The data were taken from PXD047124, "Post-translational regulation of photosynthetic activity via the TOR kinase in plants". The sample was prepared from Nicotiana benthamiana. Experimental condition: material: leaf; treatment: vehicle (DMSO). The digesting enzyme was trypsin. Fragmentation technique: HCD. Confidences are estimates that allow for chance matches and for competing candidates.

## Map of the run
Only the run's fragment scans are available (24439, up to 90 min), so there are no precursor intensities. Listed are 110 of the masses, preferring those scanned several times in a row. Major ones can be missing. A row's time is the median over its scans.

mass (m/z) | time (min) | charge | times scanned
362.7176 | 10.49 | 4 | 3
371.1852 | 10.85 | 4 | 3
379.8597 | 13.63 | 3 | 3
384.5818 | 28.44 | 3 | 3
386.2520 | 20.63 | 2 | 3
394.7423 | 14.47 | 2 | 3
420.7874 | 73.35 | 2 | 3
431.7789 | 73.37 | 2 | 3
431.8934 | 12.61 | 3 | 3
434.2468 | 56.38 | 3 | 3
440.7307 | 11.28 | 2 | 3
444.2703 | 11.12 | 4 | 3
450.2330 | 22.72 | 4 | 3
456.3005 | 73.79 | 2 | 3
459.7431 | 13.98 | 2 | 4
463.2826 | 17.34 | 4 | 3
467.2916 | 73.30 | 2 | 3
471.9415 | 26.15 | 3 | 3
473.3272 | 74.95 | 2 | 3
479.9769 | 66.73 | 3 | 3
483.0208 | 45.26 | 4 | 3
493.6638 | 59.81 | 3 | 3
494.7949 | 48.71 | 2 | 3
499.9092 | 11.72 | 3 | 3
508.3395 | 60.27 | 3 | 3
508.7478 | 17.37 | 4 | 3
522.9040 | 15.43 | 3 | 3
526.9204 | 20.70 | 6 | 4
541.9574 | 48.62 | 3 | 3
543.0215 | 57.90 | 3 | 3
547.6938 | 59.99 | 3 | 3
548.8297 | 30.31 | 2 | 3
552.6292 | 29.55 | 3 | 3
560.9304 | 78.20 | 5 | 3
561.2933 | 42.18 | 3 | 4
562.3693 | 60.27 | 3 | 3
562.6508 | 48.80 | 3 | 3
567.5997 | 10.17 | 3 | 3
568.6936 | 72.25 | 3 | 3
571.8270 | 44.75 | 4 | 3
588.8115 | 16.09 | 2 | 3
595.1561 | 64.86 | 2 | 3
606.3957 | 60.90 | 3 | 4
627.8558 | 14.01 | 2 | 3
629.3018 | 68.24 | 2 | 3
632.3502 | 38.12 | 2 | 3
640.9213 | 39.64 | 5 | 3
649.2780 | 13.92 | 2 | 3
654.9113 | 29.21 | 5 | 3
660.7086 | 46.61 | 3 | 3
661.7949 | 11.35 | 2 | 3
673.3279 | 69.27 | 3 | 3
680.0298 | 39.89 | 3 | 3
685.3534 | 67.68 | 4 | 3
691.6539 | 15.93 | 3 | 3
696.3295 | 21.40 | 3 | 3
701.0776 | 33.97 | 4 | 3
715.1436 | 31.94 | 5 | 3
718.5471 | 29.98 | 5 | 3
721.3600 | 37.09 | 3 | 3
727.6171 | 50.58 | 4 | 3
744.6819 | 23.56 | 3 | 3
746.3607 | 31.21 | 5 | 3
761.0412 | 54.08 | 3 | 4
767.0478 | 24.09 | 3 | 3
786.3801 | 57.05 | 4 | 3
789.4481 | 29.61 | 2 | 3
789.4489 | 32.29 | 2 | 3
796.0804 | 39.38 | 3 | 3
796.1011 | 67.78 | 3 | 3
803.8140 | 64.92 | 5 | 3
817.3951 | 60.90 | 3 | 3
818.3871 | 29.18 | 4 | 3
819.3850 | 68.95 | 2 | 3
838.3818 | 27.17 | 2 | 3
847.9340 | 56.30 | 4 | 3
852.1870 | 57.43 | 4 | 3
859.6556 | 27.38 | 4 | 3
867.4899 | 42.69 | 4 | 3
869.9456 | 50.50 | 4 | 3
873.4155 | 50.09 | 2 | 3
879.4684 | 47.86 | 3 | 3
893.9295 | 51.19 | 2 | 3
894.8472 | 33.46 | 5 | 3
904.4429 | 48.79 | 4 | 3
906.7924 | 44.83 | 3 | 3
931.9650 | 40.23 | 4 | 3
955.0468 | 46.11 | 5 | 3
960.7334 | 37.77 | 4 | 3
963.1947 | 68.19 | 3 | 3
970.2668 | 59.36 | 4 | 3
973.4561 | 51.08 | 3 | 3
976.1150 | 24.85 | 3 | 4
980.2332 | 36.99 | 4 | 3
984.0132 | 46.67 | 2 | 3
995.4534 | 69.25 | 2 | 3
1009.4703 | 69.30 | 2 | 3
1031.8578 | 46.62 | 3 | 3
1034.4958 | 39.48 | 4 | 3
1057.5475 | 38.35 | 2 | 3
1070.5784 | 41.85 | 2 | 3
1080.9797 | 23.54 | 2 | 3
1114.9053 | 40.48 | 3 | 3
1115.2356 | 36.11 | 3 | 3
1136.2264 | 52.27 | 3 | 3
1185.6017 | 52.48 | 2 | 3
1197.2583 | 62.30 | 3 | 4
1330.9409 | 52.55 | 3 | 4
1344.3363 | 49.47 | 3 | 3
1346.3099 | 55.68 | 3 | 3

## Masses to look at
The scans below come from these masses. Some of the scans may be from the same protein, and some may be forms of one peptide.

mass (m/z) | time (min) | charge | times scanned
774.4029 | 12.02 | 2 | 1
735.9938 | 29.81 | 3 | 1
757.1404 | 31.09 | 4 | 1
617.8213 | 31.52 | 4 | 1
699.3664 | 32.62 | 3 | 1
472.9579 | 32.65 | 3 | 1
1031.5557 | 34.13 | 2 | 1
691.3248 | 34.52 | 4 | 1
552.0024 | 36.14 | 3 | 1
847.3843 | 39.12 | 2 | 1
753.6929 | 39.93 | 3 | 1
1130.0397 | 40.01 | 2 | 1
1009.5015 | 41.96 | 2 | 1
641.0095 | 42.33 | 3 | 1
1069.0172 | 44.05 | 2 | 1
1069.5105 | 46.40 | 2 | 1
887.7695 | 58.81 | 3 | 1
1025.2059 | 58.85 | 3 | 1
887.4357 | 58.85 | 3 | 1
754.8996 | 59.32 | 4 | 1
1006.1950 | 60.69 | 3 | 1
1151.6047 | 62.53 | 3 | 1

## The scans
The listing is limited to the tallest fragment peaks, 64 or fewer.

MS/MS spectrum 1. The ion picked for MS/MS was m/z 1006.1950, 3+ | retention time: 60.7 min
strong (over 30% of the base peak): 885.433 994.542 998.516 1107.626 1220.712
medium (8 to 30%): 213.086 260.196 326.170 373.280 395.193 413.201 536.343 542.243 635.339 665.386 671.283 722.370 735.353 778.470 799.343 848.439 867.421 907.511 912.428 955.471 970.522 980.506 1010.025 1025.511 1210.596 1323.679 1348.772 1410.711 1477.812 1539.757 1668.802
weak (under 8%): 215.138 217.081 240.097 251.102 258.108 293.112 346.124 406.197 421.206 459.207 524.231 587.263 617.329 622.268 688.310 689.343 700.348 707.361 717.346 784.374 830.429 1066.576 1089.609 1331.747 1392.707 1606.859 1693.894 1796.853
Putative peptide: KYETLSYLPDLSEEQLLSEIEYLLK
P(correct): 0.99
Fragment assignments:
int(PD)	213.086
int(TL)	215.138
int(SE)	217.081
int(EQ-H2O)	240.097
int(SY)	251.102
int(EQ)	258.108
y2	260.196
int(YE)	293.112
int(LPD)	326.170
int(SEE)	346.124
y3	373.280
int(IEY)	406.197
int(PDLS)	413.201
b3	421.206
int(LSEE)	459.207
y4	536.343
int(PDLSE)	542.243
b5-H2O	617.329
b5	635.339
y5	665.386
int(PDLSEE)	671.283
b6	722.370
y6	778.470
b7-H2O	867.421
b7	885.433
y7	907.511
b16 2+	955.471
a8	970.522
b8-H2O	980.506
y8	994.542
b8	998.516
y17 2+	1010.025
y18 2+	1066.576
y9-H2O	1089.609
y9	1107.626
b10	1210.596
y10	1220.712
b11	1323.679
y11-NH3	1331.747
y11	1348.772
b12-H2O	1392.707
b12	1410.711
y12	1477.812
b13	1539.757
y13	1606.859
b14	1668.802
y14	1693.894
b15	1796.853

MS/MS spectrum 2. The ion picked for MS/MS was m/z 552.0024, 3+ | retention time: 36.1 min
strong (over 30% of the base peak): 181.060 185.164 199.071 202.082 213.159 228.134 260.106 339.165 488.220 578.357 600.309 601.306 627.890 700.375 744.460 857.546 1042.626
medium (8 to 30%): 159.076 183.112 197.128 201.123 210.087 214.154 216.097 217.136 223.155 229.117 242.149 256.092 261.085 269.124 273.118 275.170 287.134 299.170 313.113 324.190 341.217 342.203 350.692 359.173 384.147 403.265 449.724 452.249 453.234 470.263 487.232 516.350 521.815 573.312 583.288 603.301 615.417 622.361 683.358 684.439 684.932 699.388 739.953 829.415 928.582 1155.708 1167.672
Putative peptide: ASQLVLNAIEVLKQK
P(correct): 0.99
Fragment assignments:
b2	159.076
b3-H2O	269.124
y2	275.170
b3	287.134
int(LNA)	299.170
int(IEV-H2O)	324.190
int(QLV)	341.217
int(IEV)	342.203
y3	403.265
y4	516.350
y9 2+	521.815
y10 2+	578.357
y5	615.417
y11 2+	627.890
y12 2+	684.439
y13-NH3 2+	739.953
y6	744.460
y7	857.546
y8	928.582
y9	1042.626
y10	1155.708

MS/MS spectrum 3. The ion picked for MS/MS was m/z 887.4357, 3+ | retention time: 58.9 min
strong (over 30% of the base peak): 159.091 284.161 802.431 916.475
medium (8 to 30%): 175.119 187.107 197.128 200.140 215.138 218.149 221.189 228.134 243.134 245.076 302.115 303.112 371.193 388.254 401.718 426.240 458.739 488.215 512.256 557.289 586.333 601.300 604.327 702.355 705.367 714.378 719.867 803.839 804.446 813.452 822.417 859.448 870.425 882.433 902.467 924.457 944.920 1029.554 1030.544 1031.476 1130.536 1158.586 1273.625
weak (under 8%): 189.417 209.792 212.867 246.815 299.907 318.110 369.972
Putative peptide: LADAMVTWIEAWDELNPTSEGLAK
P(correct): 0.99
Fragment assignments:
imm W	159.091
y2-H2O	200.140
int(IE-CO)	215.138
y2	218.149
int(LN)	228.134
int(IE)	243.134
int(DE)	245.076
int(WD)	302.115
int(DAM)	318.110
b4	371.193
y4	388.254
y8 2+	401.718
y9 2+	458.739
b6	601.300
y6	604.327
b7	702.355
y7	705.367
y8	802.431
b8-H2O	870.425
y9	916.475
y10	1029.554
y11	1158.586
y12	1273.625

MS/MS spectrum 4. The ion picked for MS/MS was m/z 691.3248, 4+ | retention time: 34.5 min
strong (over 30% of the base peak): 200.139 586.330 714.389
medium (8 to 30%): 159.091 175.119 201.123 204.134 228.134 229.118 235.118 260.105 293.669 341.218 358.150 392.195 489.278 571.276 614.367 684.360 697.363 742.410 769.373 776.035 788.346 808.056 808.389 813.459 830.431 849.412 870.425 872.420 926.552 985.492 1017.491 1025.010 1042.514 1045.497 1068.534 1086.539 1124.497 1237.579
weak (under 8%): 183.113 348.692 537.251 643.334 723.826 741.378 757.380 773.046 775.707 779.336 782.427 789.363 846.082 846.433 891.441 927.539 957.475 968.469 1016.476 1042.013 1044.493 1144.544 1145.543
Putative peptide: LDAVRLSDDTVEADDQFGELGAHMR picked at isotope +2
P(correct): 0.90
Fragment assignments:
y1	175.119
a2	201.123
b2	229.118
y5	571.276
y6	684.360
y13 2+	723.826
y14-H2O 2+	779.336
y14 2+	788.346
y8	870.425
b9-NH3	968.469
b9	985.492
y9	1017.491
b10-H2O	1068.534
b10	1086.539
y10	1145.543

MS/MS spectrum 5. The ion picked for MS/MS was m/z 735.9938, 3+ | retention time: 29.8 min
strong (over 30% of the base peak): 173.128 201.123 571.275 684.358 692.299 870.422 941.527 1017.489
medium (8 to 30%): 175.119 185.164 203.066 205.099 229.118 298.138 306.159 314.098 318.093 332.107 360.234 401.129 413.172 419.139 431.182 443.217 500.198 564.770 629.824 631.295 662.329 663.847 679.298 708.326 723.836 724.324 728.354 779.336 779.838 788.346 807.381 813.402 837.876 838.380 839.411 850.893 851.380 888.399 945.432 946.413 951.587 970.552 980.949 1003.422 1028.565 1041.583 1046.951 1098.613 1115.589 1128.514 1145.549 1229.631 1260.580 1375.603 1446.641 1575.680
Putative peptide: LSDDTVEADDQFGELGAHMR
P(correct): 0.99
Fragment assignments:
a2	173.128
y1	175.119
b2	201.123
int(SD)	203.066
int(VE)	229.118
b3-H2O	298.138
y2	306.159
int(DDT-H2O)	314.098
int(SDD)	318.093
int(DDT)	332.107
int(SDDT)	419.139
y3	443.217
y10-NH3 2+	564.770
y5	571.275
b6	631.295
y12-H2O 2+	679.298
y6	684.358
y14-H2O 2+	779.336
y14-NH3 2+	779.838
y14 2+	788.346
y7	813.402
y15 2+	837.876
y15 2+ isotope	838.380
y8	870.422
y16 2+	888.399
y18 2+	1003.422
y9	1017.489
y19 2+	1046.951
y10-NH3	1128.514
y10	1145.549
y11	1260.580
y12	1375.603
y13	1446.641
y14	1575.680

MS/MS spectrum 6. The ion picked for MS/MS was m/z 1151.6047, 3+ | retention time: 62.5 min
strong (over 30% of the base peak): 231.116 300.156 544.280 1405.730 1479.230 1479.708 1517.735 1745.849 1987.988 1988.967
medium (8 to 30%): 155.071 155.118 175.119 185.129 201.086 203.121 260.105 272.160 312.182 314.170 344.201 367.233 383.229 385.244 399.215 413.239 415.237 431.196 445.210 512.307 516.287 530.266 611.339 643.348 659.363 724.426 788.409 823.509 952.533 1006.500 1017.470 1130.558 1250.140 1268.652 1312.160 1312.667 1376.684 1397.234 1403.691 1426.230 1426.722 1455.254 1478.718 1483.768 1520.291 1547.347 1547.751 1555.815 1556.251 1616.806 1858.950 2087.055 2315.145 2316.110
Putative peptide: VMIAEVPTIAIDLVEIEVNSSVLNDEFISHR
P(correct): 0.99
Fragment assignments:
y1	175.119
int(IA)	185.129
int(AE)	201.086
a2	203.121
b2	231.116
int(AEV)	300.156
y2	312.182
int(IAE)	314.170
b3	344.201
int(PTIA)	383.229
y3	399.215
int(IAEV)	413.239
b4	415.237
int(MIAE)	445.210
a5	516.287
b5	544.280
int(PTIAID)	611.339
b6	643.348
y5	659.363
y6	788.409
y8	1017.470
y9	1130.558
y22 2+	1250.140
y25-NH3 2+	1397.234
y12	1403.691
y25 2+	1405.730
y26 2+	1455.254
y13	1517.735
y14	1616.806
y15	1745.849
y16	1858.950
y17	1987.988
y18	2087.055
y20	2315.145

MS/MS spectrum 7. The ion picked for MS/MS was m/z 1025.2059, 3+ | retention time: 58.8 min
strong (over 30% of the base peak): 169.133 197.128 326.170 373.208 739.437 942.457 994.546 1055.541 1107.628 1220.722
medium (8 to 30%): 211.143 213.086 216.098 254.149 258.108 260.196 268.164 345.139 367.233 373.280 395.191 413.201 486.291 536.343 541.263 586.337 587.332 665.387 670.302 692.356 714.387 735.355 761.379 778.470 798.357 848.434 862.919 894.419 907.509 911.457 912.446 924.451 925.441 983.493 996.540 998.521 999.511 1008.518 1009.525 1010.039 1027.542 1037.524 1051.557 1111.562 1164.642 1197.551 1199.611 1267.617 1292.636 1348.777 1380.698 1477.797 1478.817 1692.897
Putative peptide: (cam)-KYETLSYLPDLSEEQLLSEIEYLLK
P(correct): 0.35
Alternative assignments: K(cam)YETLSYLPDLSEEQLLSEIEYLLK - 0.25; KYE(cam)TLSYLPDLSEEQLLSEIEYLLK - 0.05
The fragments leave the site open.
Fragment assignments, taking the likeliest candidate:
int(LP)	211.143
int(PD)	213.086
int(EQ)	258.108
y2	260.196
int(LPD)	326.170
y3	373.280
int(PDLS)	413.201
y4	536.343
y5	665.387
b5	692.356
b6-H2O	761.379
y6	778.470
y7	907.509
b7-H2O	924.451
b7-NH3	925.441
b7	942.457
y8	994.546
y17 2+	1010.039
a8	1027.542
b8-H2O	1037.524
b8	1055.541
y9	1107.628
y10	1220.722
b10	1267.617
y11	1348.777
b11	1380.698
y12	1477.797

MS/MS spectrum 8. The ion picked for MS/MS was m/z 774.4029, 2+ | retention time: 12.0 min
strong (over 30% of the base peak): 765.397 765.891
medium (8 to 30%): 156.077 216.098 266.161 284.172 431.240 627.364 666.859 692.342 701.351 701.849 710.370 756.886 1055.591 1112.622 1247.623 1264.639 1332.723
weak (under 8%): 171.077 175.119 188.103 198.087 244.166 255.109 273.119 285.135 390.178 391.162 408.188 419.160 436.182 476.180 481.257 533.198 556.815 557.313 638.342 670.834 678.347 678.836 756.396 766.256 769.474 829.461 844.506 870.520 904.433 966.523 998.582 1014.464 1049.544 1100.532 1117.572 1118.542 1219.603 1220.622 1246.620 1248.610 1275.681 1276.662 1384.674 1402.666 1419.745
Putative peptide: QSGYGGQTKPIFHK
P(correct): 0.99
Fragment assignments:
a2	188.103
b2-H2O	198.087
b2	216.098
b3-H2O	255.109
y2-H2O	266.161
b3	273.119
y2	284.172
int(FH)	285.135
a4	408.188
b4-NH3	419.160
y3	431.240
b4	436.182
b5-NH3	476.180
b6-NH3	533.198
y10 2+	556.815
y10 2+ isotope	557.313
y11 2+	638.342
y12 2+	666.859
b13-H2O 2+	692.342
b13 2+	701.351
y13-NH3 2+	701.849
y13 2+	710.370
precursor-H2O 2+	765.397
precursor-NH3 2+	765.891
y6	769.474
y7	870.520
y8	998.582
y9	1055.591
b11-NH3	1100.532
y10	1112.622
b11	1117.572
b12-H2O	1246.620
b12-NH3	1247.623
b12	1264.639
y11	1275.681
y12	1332.723
b13-NH3	1384.674
y13	1419.745

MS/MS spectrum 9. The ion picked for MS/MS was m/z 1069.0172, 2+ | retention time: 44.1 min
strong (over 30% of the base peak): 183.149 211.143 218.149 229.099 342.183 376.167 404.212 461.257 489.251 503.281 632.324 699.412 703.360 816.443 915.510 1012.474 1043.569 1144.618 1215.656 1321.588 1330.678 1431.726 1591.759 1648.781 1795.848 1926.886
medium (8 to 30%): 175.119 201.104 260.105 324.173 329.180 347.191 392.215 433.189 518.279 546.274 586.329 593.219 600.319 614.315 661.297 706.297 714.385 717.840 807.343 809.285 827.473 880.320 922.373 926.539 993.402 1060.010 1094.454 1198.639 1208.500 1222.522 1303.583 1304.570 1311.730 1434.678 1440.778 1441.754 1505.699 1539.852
Putative peptide: LPMFGC(cam)TDATQVLAEVGEAK
P(correct): 0.99
Fragment assignments:
a2	183.149
int(PM-CO)	201.104
b2	211.143
y2	218.149
int(PM)	229.099
b3-H2O	324.173
y3-H2O	329.180
b3	342.183
y3	347.191
int(PMF)	376.167
y4	404.212
int(PMFG)	433.189
a4	461.257
b4	489.251
y5	503.281
a5	518.279
b5	546.274
int(PMFGC(cam))	593.219
y6-H2O	614.315
y6	632.324
y7	703.360
b6	706.297
b7	807.343
y8	816.443
y9	915.510
b8	922.373
y19 2+	1012.474
y10	1043.569
precursor-H2O 2+	1060.010
b10	1094.454
y11	1144.618
y12	1215.656
b11	1222.522
b12-H2O	1303.583
b12-NH3	1304.570
b12	1321.588
y13	1330.678
y14	1431.726
b13	1434.678
b14	1505.699
y15	1591.759
y16	1648.781
y17	1795.848
y18	1926.886

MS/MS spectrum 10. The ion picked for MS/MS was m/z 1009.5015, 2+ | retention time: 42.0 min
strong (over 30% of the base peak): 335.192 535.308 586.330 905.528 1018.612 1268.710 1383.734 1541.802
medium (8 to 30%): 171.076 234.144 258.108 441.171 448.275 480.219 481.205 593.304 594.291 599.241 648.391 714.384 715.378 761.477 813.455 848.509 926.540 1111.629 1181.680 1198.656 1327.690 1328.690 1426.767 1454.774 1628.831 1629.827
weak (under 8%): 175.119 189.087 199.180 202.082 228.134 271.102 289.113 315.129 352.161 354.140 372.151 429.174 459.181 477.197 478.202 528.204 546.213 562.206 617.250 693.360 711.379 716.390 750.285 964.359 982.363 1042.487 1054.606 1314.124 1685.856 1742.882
Putative peptide: STSGGSSADSYIGSLISLTSK
P(correct): 0.99
Fragment assignments:
b2-H2O	171.076
b2	189.087
int(SGG)	202.082
y2	234.144
b3-H2O	258.108
int(SGGS)	289.113
b4-H2O	315.129
y3	335.192
b5-H2O	372.151
y4	448.275
b6-H2O	459.181
b6	477.197
y5	535.308
b7-H2O	546.213
b8-H2O	617.250
y6	648.391
b9	750.285
y7	761.477
y8	848.509
y9	905.528
y10	1018.612
y11	1181.680
y12	1268.710
y13	1383.734
y14	1454.774
y15	1541.802
y16	1628.831
y16 isotope	1629.827
y17	1685.856
y18	1742.882

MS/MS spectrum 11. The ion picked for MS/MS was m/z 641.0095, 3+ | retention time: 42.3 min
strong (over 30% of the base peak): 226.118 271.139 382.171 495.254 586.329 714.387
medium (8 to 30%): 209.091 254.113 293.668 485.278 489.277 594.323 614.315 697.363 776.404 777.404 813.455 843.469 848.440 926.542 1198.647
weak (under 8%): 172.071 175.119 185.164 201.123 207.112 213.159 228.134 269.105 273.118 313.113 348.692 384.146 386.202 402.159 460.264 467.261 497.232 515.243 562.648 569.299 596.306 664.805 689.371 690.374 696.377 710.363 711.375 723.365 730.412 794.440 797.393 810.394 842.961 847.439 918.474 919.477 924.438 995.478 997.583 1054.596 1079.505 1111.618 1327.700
Putative peptide: AYPEAWIRIIGFDNVR picked at isotope +1
P(correct): 0.35
Fragment assignments:
y1	175.119
a2	207.112
y8 2+	467.261
y12 2+	730.412
y14 2+	843.469

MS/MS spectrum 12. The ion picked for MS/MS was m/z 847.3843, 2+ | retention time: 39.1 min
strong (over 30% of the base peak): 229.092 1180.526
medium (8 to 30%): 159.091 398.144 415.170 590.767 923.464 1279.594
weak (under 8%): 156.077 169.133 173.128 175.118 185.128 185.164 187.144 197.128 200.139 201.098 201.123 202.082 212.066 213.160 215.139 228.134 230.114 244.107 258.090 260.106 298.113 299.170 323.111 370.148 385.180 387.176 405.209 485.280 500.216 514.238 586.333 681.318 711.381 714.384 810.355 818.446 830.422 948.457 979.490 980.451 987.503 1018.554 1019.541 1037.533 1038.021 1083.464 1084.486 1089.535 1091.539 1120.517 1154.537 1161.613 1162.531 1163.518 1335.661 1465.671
Putative peptide: (cam)-NGWVPC(cam)LEFETER
P(correct): 0.70
Fragment assignments:
imm W	159.091
int(VP-CO)	169.133
y1	175.118
int(VP)	197.128
a2	201.098
b2-NH3	212.066
b2	229.092
int(GW)	244.107
int(PC(cam))	258.090
a3	387.176
b3-NH3	398.144
y3	405.209
b3	415.170
int(PC(cam)LE)	500.216
b4	514.238
y9 2+	590.767
y5	681.318
y6	810.355
y8	1083.464
y9	1180.526
y10	1279.594
y11	1465.671

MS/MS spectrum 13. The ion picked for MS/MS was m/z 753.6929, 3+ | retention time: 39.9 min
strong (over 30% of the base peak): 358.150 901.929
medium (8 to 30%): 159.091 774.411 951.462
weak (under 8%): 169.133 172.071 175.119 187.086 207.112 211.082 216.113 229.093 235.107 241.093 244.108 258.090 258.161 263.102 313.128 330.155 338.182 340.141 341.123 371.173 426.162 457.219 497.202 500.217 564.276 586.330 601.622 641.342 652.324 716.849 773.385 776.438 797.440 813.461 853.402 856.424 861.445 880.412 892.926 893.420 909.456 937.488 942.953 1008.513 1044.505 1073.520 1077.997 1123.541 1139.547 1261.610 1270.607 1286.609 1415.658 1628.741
Putative peptide: NGWVPC(cam)LEFETERGFVYR
P(correct): 0.99
Fragment assignments:
imm W	159.091
b2	172.071
y1	175.119
int(GW-CO)	216.113
int(GW)	244.108
int(PC(cam))	258.090
a3	330.155
y2	338.182
b3-H2O	340.141
b3-NH3	341.123
b3	358.150
int(PC(cam)L)	371.173
b4	457.219
int(PC(cam)LE)	500.217
y5	641.342
y10 2+	652.324
y11 2+	716.849
y12 2+	773.385
y6	797.440
y13 2+	853.402
y14-H2O 2+	892.926
y14-NH3 2+	893.420
y14 2+	901.929
y7-NH3	909.456
y15-NH3 2+	942.953
y15 2+	951.462
y16 2+	1044.505
y9-NH3	1139.547
y10-NH3	1286.609
y11-NH3	1415.658

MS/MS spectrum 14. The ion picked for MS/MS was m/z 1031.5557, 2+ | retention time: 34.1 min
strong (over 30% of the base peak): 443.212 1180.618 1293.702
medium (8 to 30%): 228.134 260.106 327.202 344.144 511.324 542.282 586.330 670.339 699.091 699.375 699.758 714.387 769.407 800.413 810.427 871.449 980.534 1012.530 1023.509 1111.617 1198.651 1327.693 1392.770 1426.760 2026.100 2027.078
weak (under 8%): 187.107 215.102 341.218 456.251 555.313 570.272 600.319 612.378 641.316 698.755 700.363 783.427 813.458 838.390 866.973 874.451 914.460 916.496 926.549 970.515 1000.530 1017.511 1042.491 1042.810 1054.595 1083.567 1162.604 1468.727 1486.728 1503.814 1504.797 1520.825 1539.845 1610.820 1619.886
Putative peptide: DVEVVQVLPAPSSETPAPVK
P(correct): 0.99
Fragment assignments:
a2	187.107
b2	215.102
int(VQ)	228.134
int(VVQ)	327.202
int(QVL)	341.218
b3	344.144
b4	443.212
y5	511.324
b5	542.282
b6	670.339
b7	769.407
y8-H2O	810.427
y10	1012.530
y11	1083.567
y12-H2O	1162.604
y12	1180.618
y13	1293.702
y14	1392.770
y15-NH3	1503.814
y15	1520.825
y16	1619.886

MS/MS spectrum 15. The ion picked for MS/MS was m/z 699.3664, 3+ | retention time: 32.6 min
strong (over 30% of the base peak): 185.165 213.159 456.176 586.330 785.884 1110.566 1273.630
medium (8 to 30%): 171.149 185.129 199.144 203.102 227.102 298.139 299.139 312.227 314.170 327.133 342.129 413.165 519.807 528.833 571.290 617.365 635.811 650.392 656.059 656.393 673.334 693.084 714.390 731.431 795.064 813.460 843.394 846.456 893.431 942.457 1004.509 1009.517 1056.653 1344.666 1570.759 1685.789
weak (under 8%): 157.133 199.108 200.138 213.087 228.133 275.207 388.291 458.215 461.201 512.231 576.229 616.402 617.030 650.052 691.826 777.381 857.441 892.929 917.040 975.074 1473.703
Putative peptide: VIVVDPEAYTYDDEVLKK
P(correct): 0.99
Fragment assignments:
int(VV-CO)	171.149
a2	185.165
int(PE-CO)	199.108
int(VV)	199.144
int(DP)	213.087
b2	213.159
int(PE)	227.102
y2	275.207
int(PEA)	298.139
b3	312.227
int(VVD)	314.170
int(DPE)	342.129
y3	388.291
int(DPEA)	413.165
int(PEAY)	461.201
y5	616.402
y6	731.431
y13 2+	785.884
y14 2+	843.394
y7	846.456
y15 2+	892.929
y15 2+ isotope	893.431
y16 2+	942.457
y8	1009.517
y9	1110.566
y10	1273.630
y11	1344.666
y12	1473.703
y13	1570.759
y14	1685.789

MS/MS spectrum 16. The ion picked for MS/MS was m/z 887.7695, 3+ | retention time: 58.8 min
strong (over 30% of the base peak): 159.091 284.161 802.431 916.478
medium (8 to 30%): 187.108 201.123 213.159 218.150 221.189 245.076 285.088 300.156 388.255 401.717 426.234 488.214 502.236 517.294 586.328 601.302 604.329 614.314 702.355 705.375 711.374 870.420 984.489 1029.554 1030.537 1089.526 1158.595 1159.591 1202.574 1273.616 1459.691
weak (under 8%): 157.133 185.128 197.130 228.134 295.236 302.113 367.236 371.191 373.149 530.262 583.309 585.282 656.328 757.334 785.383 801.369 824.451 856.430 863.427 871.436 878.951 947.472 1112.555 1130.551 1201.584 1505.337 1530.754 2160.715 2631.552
Putative peptide: LADAMVTWIEAWDELNPTSEGLAK picked at isotope +1
P(correct): 0.99
Fragment assignments:
a2	157.133
imm W	159.091
b2	185.128
y2-NH3	201.123
y2	218.150
int(LN)	228.134
int(DE)	245.076
b3	300.156
int(WD)	302.113
b4	371.191
int(AWD)	373.149
y4	388.255
y8 2+	401.717
int(LNPT)	426.234
b5	502.236
y5	517.294
int(TWIE)	530.262
int(PTSEGL)	585.282
y6-H2O	586.328
b6	601.302
y6	604.329
b7	702.355
y7	705.375
y8	802.431
b8-H2O	870.420
y9	916.478
y10	1029.554
b10-H2O	1112.555
b10	1130.551
y11	1158.595
y11 isotope	1159.591
b11	1201.584
y12	1273.616
y13	1459.691
y14	1530.754

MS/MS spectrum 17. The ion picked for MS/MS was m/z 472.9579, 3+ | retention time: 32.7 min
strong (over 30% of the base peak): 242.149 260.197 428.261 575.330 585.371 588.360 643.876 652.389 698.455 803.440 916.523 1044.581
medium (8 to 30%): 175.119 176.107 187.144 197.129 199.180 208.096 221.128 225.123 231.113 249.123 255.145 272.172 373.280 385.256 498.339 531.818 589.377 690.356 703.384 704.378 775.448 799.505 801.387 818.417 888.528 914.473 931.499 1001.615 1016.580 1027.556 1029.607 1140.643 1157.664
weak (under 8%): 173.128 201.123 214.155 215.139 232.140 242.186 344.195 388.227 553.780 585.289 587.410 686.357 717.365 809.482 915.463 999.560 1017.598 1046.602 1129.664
Putative peptide: LQLFRGDTILIK
P(correct): 0.99
Fragment assignments:
y3 2+	187.144
a2	214.155
b2-NH3	225.123
b2	242.149
y2-H2O	242.186
y2	260.197
y3	373.280
y9 2+	531.818
y5	587.410
y10 2+	588.360
y11-NH3 2+	643.876
y11 2+	652.389
b8-NH3	914.473
b8	931.499
a9	1016.580
b9-NH3	1027.556
b9	1044.581
a10	1129.664
b10-NH3	1140.643
b10	1157.664

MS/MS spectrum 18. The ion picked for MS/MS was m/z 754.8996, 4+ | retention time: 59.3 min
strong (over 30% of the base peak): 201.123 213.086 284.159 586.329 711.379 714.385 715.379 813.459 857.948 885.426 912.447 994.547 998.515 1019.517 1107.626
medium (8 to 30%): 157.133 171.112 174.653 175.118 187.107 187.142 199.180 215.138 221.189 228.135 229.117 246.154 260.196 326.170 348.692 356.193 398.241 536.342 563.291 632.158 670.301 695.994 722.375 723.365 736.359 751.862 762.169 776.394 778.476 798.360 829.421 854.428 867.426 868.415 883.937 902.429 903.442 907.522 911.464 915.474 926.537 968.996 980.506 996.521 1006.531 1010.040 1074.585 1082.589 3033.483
The same neutral mass as scan 1, in a different charge state. Recurring here: that scan's b8, y2, y4, y6, y7, y8, y9 and y17 2+.
Putative peptide: KYETLSYLPDLSEEQLLSEIEYLLK
P(correct): 0.90
Fragment assignments:
y3 2+	187.142
y2	260.196
int(LPD)	326.170
y4	536.342
b6	722.375
y6	778.476
b7-H2O	867.426
b7-NH3	868.415
b7	885.426
y7	907.522
b8-H2O	980.506
y8	994.547
b8	998.515
y17 2+	1010.040
y9	1107.626

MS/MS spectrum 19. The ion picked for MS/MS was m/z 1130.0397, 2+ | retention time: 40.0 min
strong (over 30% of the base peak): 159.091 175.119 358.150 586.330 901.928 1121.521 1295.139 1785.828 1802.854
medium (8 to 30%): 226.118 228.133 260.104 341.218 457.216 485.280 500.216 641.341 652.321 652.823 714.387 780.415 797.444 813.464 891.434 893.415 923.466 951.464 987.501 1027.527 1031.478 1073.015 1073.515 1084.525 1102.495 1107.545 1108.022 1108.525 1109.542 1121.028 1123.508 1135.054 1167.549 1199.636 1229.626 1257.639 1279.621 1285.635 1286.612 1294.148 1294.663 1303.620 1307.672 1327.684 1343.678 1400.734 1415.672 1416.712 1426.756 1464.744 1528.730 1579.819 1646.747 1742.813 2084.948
Same neutral mass as scan 13, at another charge and at about the same time. Recurring here: scan 13's b3, b4, y1, y5, y6, y10 2+, y14 2+ and y15 2+.
Putative peptide: NGWVPC(cam)LEFETERGFVYR
P(correct): 0.90
Fragment assignments:
imm W	159.091
y1	175.119
b3	358.150
b4	457.216
int(PC(cam)LE)	500.216
y5	641.341
y10 2+	652.321
y10 2+ isotope	652.823
y6-NH3	780.415
y6	797.444
y14-NH3 2+	893.415
y14 2+	901.928
y15 2+	951.464
y8	1027.527
y17 2+	1073.015
y17 2+ isotope	1073.515
precursor-H2O 2+	1121.028
precursor-NH3 2+	1121.521
y10-H2O	1285.635
y10-NH3	1286.612
y10	1303.620
y11-NH3	1415.672
y12-NH3	1528.730
y14-NH3	1785.828
y14	1802.854
b17	2084.948

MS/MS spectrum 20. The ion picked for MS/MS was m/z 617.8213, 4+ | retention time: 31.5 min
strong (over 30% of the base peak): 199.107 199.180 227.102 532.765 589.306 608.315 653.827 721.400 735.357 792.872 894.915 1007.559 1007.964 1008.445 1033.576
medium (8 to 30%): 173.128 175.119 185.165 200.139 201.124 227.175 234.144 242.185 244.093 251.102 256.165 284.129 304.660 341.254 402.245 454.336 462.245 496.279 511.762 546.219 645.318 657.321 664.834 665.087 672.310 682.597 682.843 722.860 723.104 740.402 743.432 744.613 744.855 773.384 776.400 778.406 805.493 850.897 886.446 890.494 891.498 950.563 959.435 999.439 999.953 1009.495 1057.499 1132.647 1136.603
Putative peptide: IIKVPEGFDYELYNRNDINR
P(correct): 0.99
Fragment assignments:
y1	175.119
int(PE-CO)	199.107
a2	199.180
int(PE)	227.102
b2	227.175
int(IK)	242.185
int(IKV)	341.254
y3	402.245
b4	454.336
y8 2+	532.765
int(PEGFD)	546.219
y9 2+	589.306
y10-NH3 2+	645.318
y10 2+	653.827
y16 3+	672.310
y11 2+	735.357
y12 2+	792.872
y14 2+	894.915
y15 2+	959.435
y16 2+	1007.964
y17 2+	1057.499

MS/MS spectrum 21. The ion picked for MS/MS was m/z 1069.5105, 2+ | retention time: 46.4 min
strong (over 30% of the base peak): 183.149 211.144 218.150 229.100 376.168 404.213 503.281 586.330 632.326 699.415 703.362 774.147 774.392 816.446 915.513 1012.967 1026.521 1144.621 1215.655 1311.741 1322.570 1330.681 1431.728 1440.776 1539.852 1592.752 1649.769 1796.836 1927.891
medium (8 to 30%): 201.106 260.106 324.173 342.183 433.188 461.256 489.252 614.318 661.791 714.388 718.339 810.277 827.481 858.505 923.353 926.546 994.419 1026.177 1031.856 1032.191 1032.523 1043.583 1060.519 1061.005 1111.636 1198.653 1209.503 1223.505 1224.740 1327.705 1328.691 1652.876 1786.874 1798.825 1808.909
Putative peptide: not identified

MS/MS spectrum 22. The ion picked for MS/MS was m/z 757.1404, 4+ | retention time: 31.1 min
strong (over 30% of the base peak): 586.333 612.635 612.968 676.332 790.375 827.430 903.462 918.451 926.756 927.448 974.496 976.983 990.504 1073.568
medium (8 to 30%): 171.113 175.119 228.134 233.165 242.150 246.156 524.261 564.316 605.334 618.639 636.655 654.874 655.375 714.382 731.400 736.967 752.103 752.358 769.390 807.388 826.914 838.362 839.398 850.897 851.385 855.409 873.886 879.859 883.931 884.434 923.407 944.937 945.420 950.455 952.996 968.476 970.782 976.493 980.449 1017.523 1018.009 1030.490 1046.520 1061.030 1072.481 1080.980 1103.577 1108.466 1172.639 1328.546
Putative peptide: KSPNRLVVDEAVNDDNSVVALNPATMEK
P(correct): 0.90
Fragment assignments:
int(AV)	171.113
int(LN)	228.134
b11 2+	605.334
b17 3+	618.639
b12 2+	654.874
b12 2+ isotope	655.375
y6	676.332
b14 2+	769.390
y7	790.375
b15 2+	826.914
y16-NH3 2+	850.897
b16 2+	883.931
b16 2+ isotope	884.434
y8	903.462
b17-H2O 2+	918.451
b17 2+	927.448
b18-NH3 2+	968.476
y9	974.496
b18 2+	976.983
b19-H2O 2+	1017.523
b19-NH3 2+	1018.009
y10	1073.568
y11	1172.639

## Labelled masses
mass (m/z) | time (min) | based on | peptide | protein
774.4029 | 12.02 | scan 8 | QSGYGGQTKPIFHK | 60S ribosomal protein L44-like (A0A1U7VKU7)
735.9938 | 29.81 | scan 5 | LSDDTVEADDQFGELGAHMR | DNA-directed RNA polymerases II, IV and V subunit 3 (A0A1S4DQA5)
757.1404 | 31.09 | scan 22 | KSPNRLVVDEAVNDDNSVVALNPATMEK | Cell division cycle protein 48 homolog (A0A1U7XJW5)
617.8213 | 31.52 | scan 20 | IIKVPEGFDYELYNRNDINR | UDP-arabinopyranose mutase (A0A1U7XZ24)
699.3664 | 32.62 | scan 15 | VIVVDPEAYTYDDEVLKK | DNA-directed RNA polymerases II, IV and V subunit 3 (A0A1S4DQA5)
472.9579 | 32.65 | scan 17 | LQLFRGDTILIK | Cell division cycle protein 48 homolog (A0A1U7XJW5)
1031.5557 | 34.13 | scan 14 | DVEVVQVLPAPSSETPAPVK | Protein decapping 5 isoform X1 (A0A1U7WQD6)
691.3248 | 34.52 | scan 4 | LDAVRLSDDTVEADDQFGELGAHMR picked at isotope +2 | DNA-directed RNA polymerases II, IV and V subunit 3 (A0A1S4DQA5)
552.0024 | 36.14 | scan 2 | ASQLVLNAIEVLKQK | DNA-directed RNA polymerases II, IV and V subunit 3 (A0A1S4DQA5)
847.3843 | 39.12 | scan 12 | (cam)-NGWVPC(cam)LEFETER (uncertain) | Ribulose bisphosphate carboxylase small subunit, chloroplastic (Q84QE5), if the peptide is right
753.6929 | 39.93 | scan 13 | NGWVPC(cam)LEFETERGFVYR | Ribulose bisphosphate carboxylase small subunit, chloroplastic (Q84QE5)
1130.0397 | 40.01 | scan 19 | NGWVPC(cam)LEFETERGFVYR | Ribulose bisphosphate carboxylase small subunit, chloroplastic (Q84QE5)
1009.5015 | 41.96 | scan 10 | STSGGSSADSYIGSLISLTSK | a variant or close relative of Protein decapping 5 isoform X1 (A0A1U7WQD6)
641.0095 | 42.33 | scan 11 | AYPEAWIRIIGFDNVR picked at isotope +1 (only a guess) | Ribulose bisphosphate carboxylase small subunit, chloroplastic (Q84QE5), if the peptide is right
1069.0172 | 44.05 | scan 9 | LPMFGC(cam)TDATQVLAEVGEAK | Ribulose bisphosphate carboxylase small subunit, chloroplastic (Q84QE5)
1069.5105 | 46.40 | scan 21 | no label | -
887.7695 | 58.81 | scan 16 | LADAMVTWIEAWDELNPTSEGLAK picked at isotope +1 | a variant or close relative of UDP-arabinopyranose mutase (A0A1U7XZ24)
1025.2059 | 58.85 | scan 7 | (cam)-KYETLSYLPDLSEEQLLSEIEYLLK (only a guess) | Ribulose bisphosphate carboxylase small subunit, chloroplastic (Q84QE5), if the peptide is right
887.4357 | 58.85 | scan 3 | LADAMVTWIEAWDELNPTSEGLAK | a variant or close relative of UDP-arabinopyranose mutase (A0A1U7XZ24)
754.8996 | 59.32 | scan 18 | KYETLSYLPDLSEEQLLSEIEYLLK | Ribulose bisphosphate carboxylase small subunit, chloroplastic (Q84QE5)
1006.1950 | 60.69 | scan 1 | KYETLSYLPDLSEEQLLSEIEYLLK | Ribulose bisphosphate carboxylase small subunit, chloroplastic (Q84QE5)
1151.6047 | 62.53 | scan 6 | VMIAEVPTIAIDLVEIEVNSSVLNDEFISHR | DNA-directed RNA polymerases II, IV and V subunit 3 (A0A1S4DQA5)

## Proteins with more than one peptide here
- Scans 1, 9, 13, 18 and 19: 3 peptides of Ribulose bisphosphate carboxylase small subunit, chloroplastic (LOC107771723, Q84QE5, Nicotiana tabacum). These scans cover residues 68-110 and 129-148 of its 180 residues. Scans 7, 11 and 12 may belong here too.
- Scans 2, 4, 5, 6 and 15: 5 peptides of DNA-directed RNA polymerases II, IV and V subunit 3 (LOC107832026, A0A1S4DQA5, Nicotiana tabacum). These scans cover residues 40-70, 229-246 and 277-316 of its 318 residues.
- Scans 3, 16 and 20: 2 peptides of UDP-arabinopyranose mutase (LOC104238946, A0A1U7XZ24, Nicotiana sylvestris) or of its close relatives.
- Scans 10 and 14: 2 peptides of Protein decapping 5 isoform X1 (LOC104230931, A0A1U7WQD6, Nicotiana sylvestris) or of its close relatives.
- Scans 17 and 22: 2 peptides of Cell division cycle protein 48 homolog (LOC104234846, A0A1U7XJW5, Nicotiana sylvestris). These scans cover residues 26-65 of its 805 residues.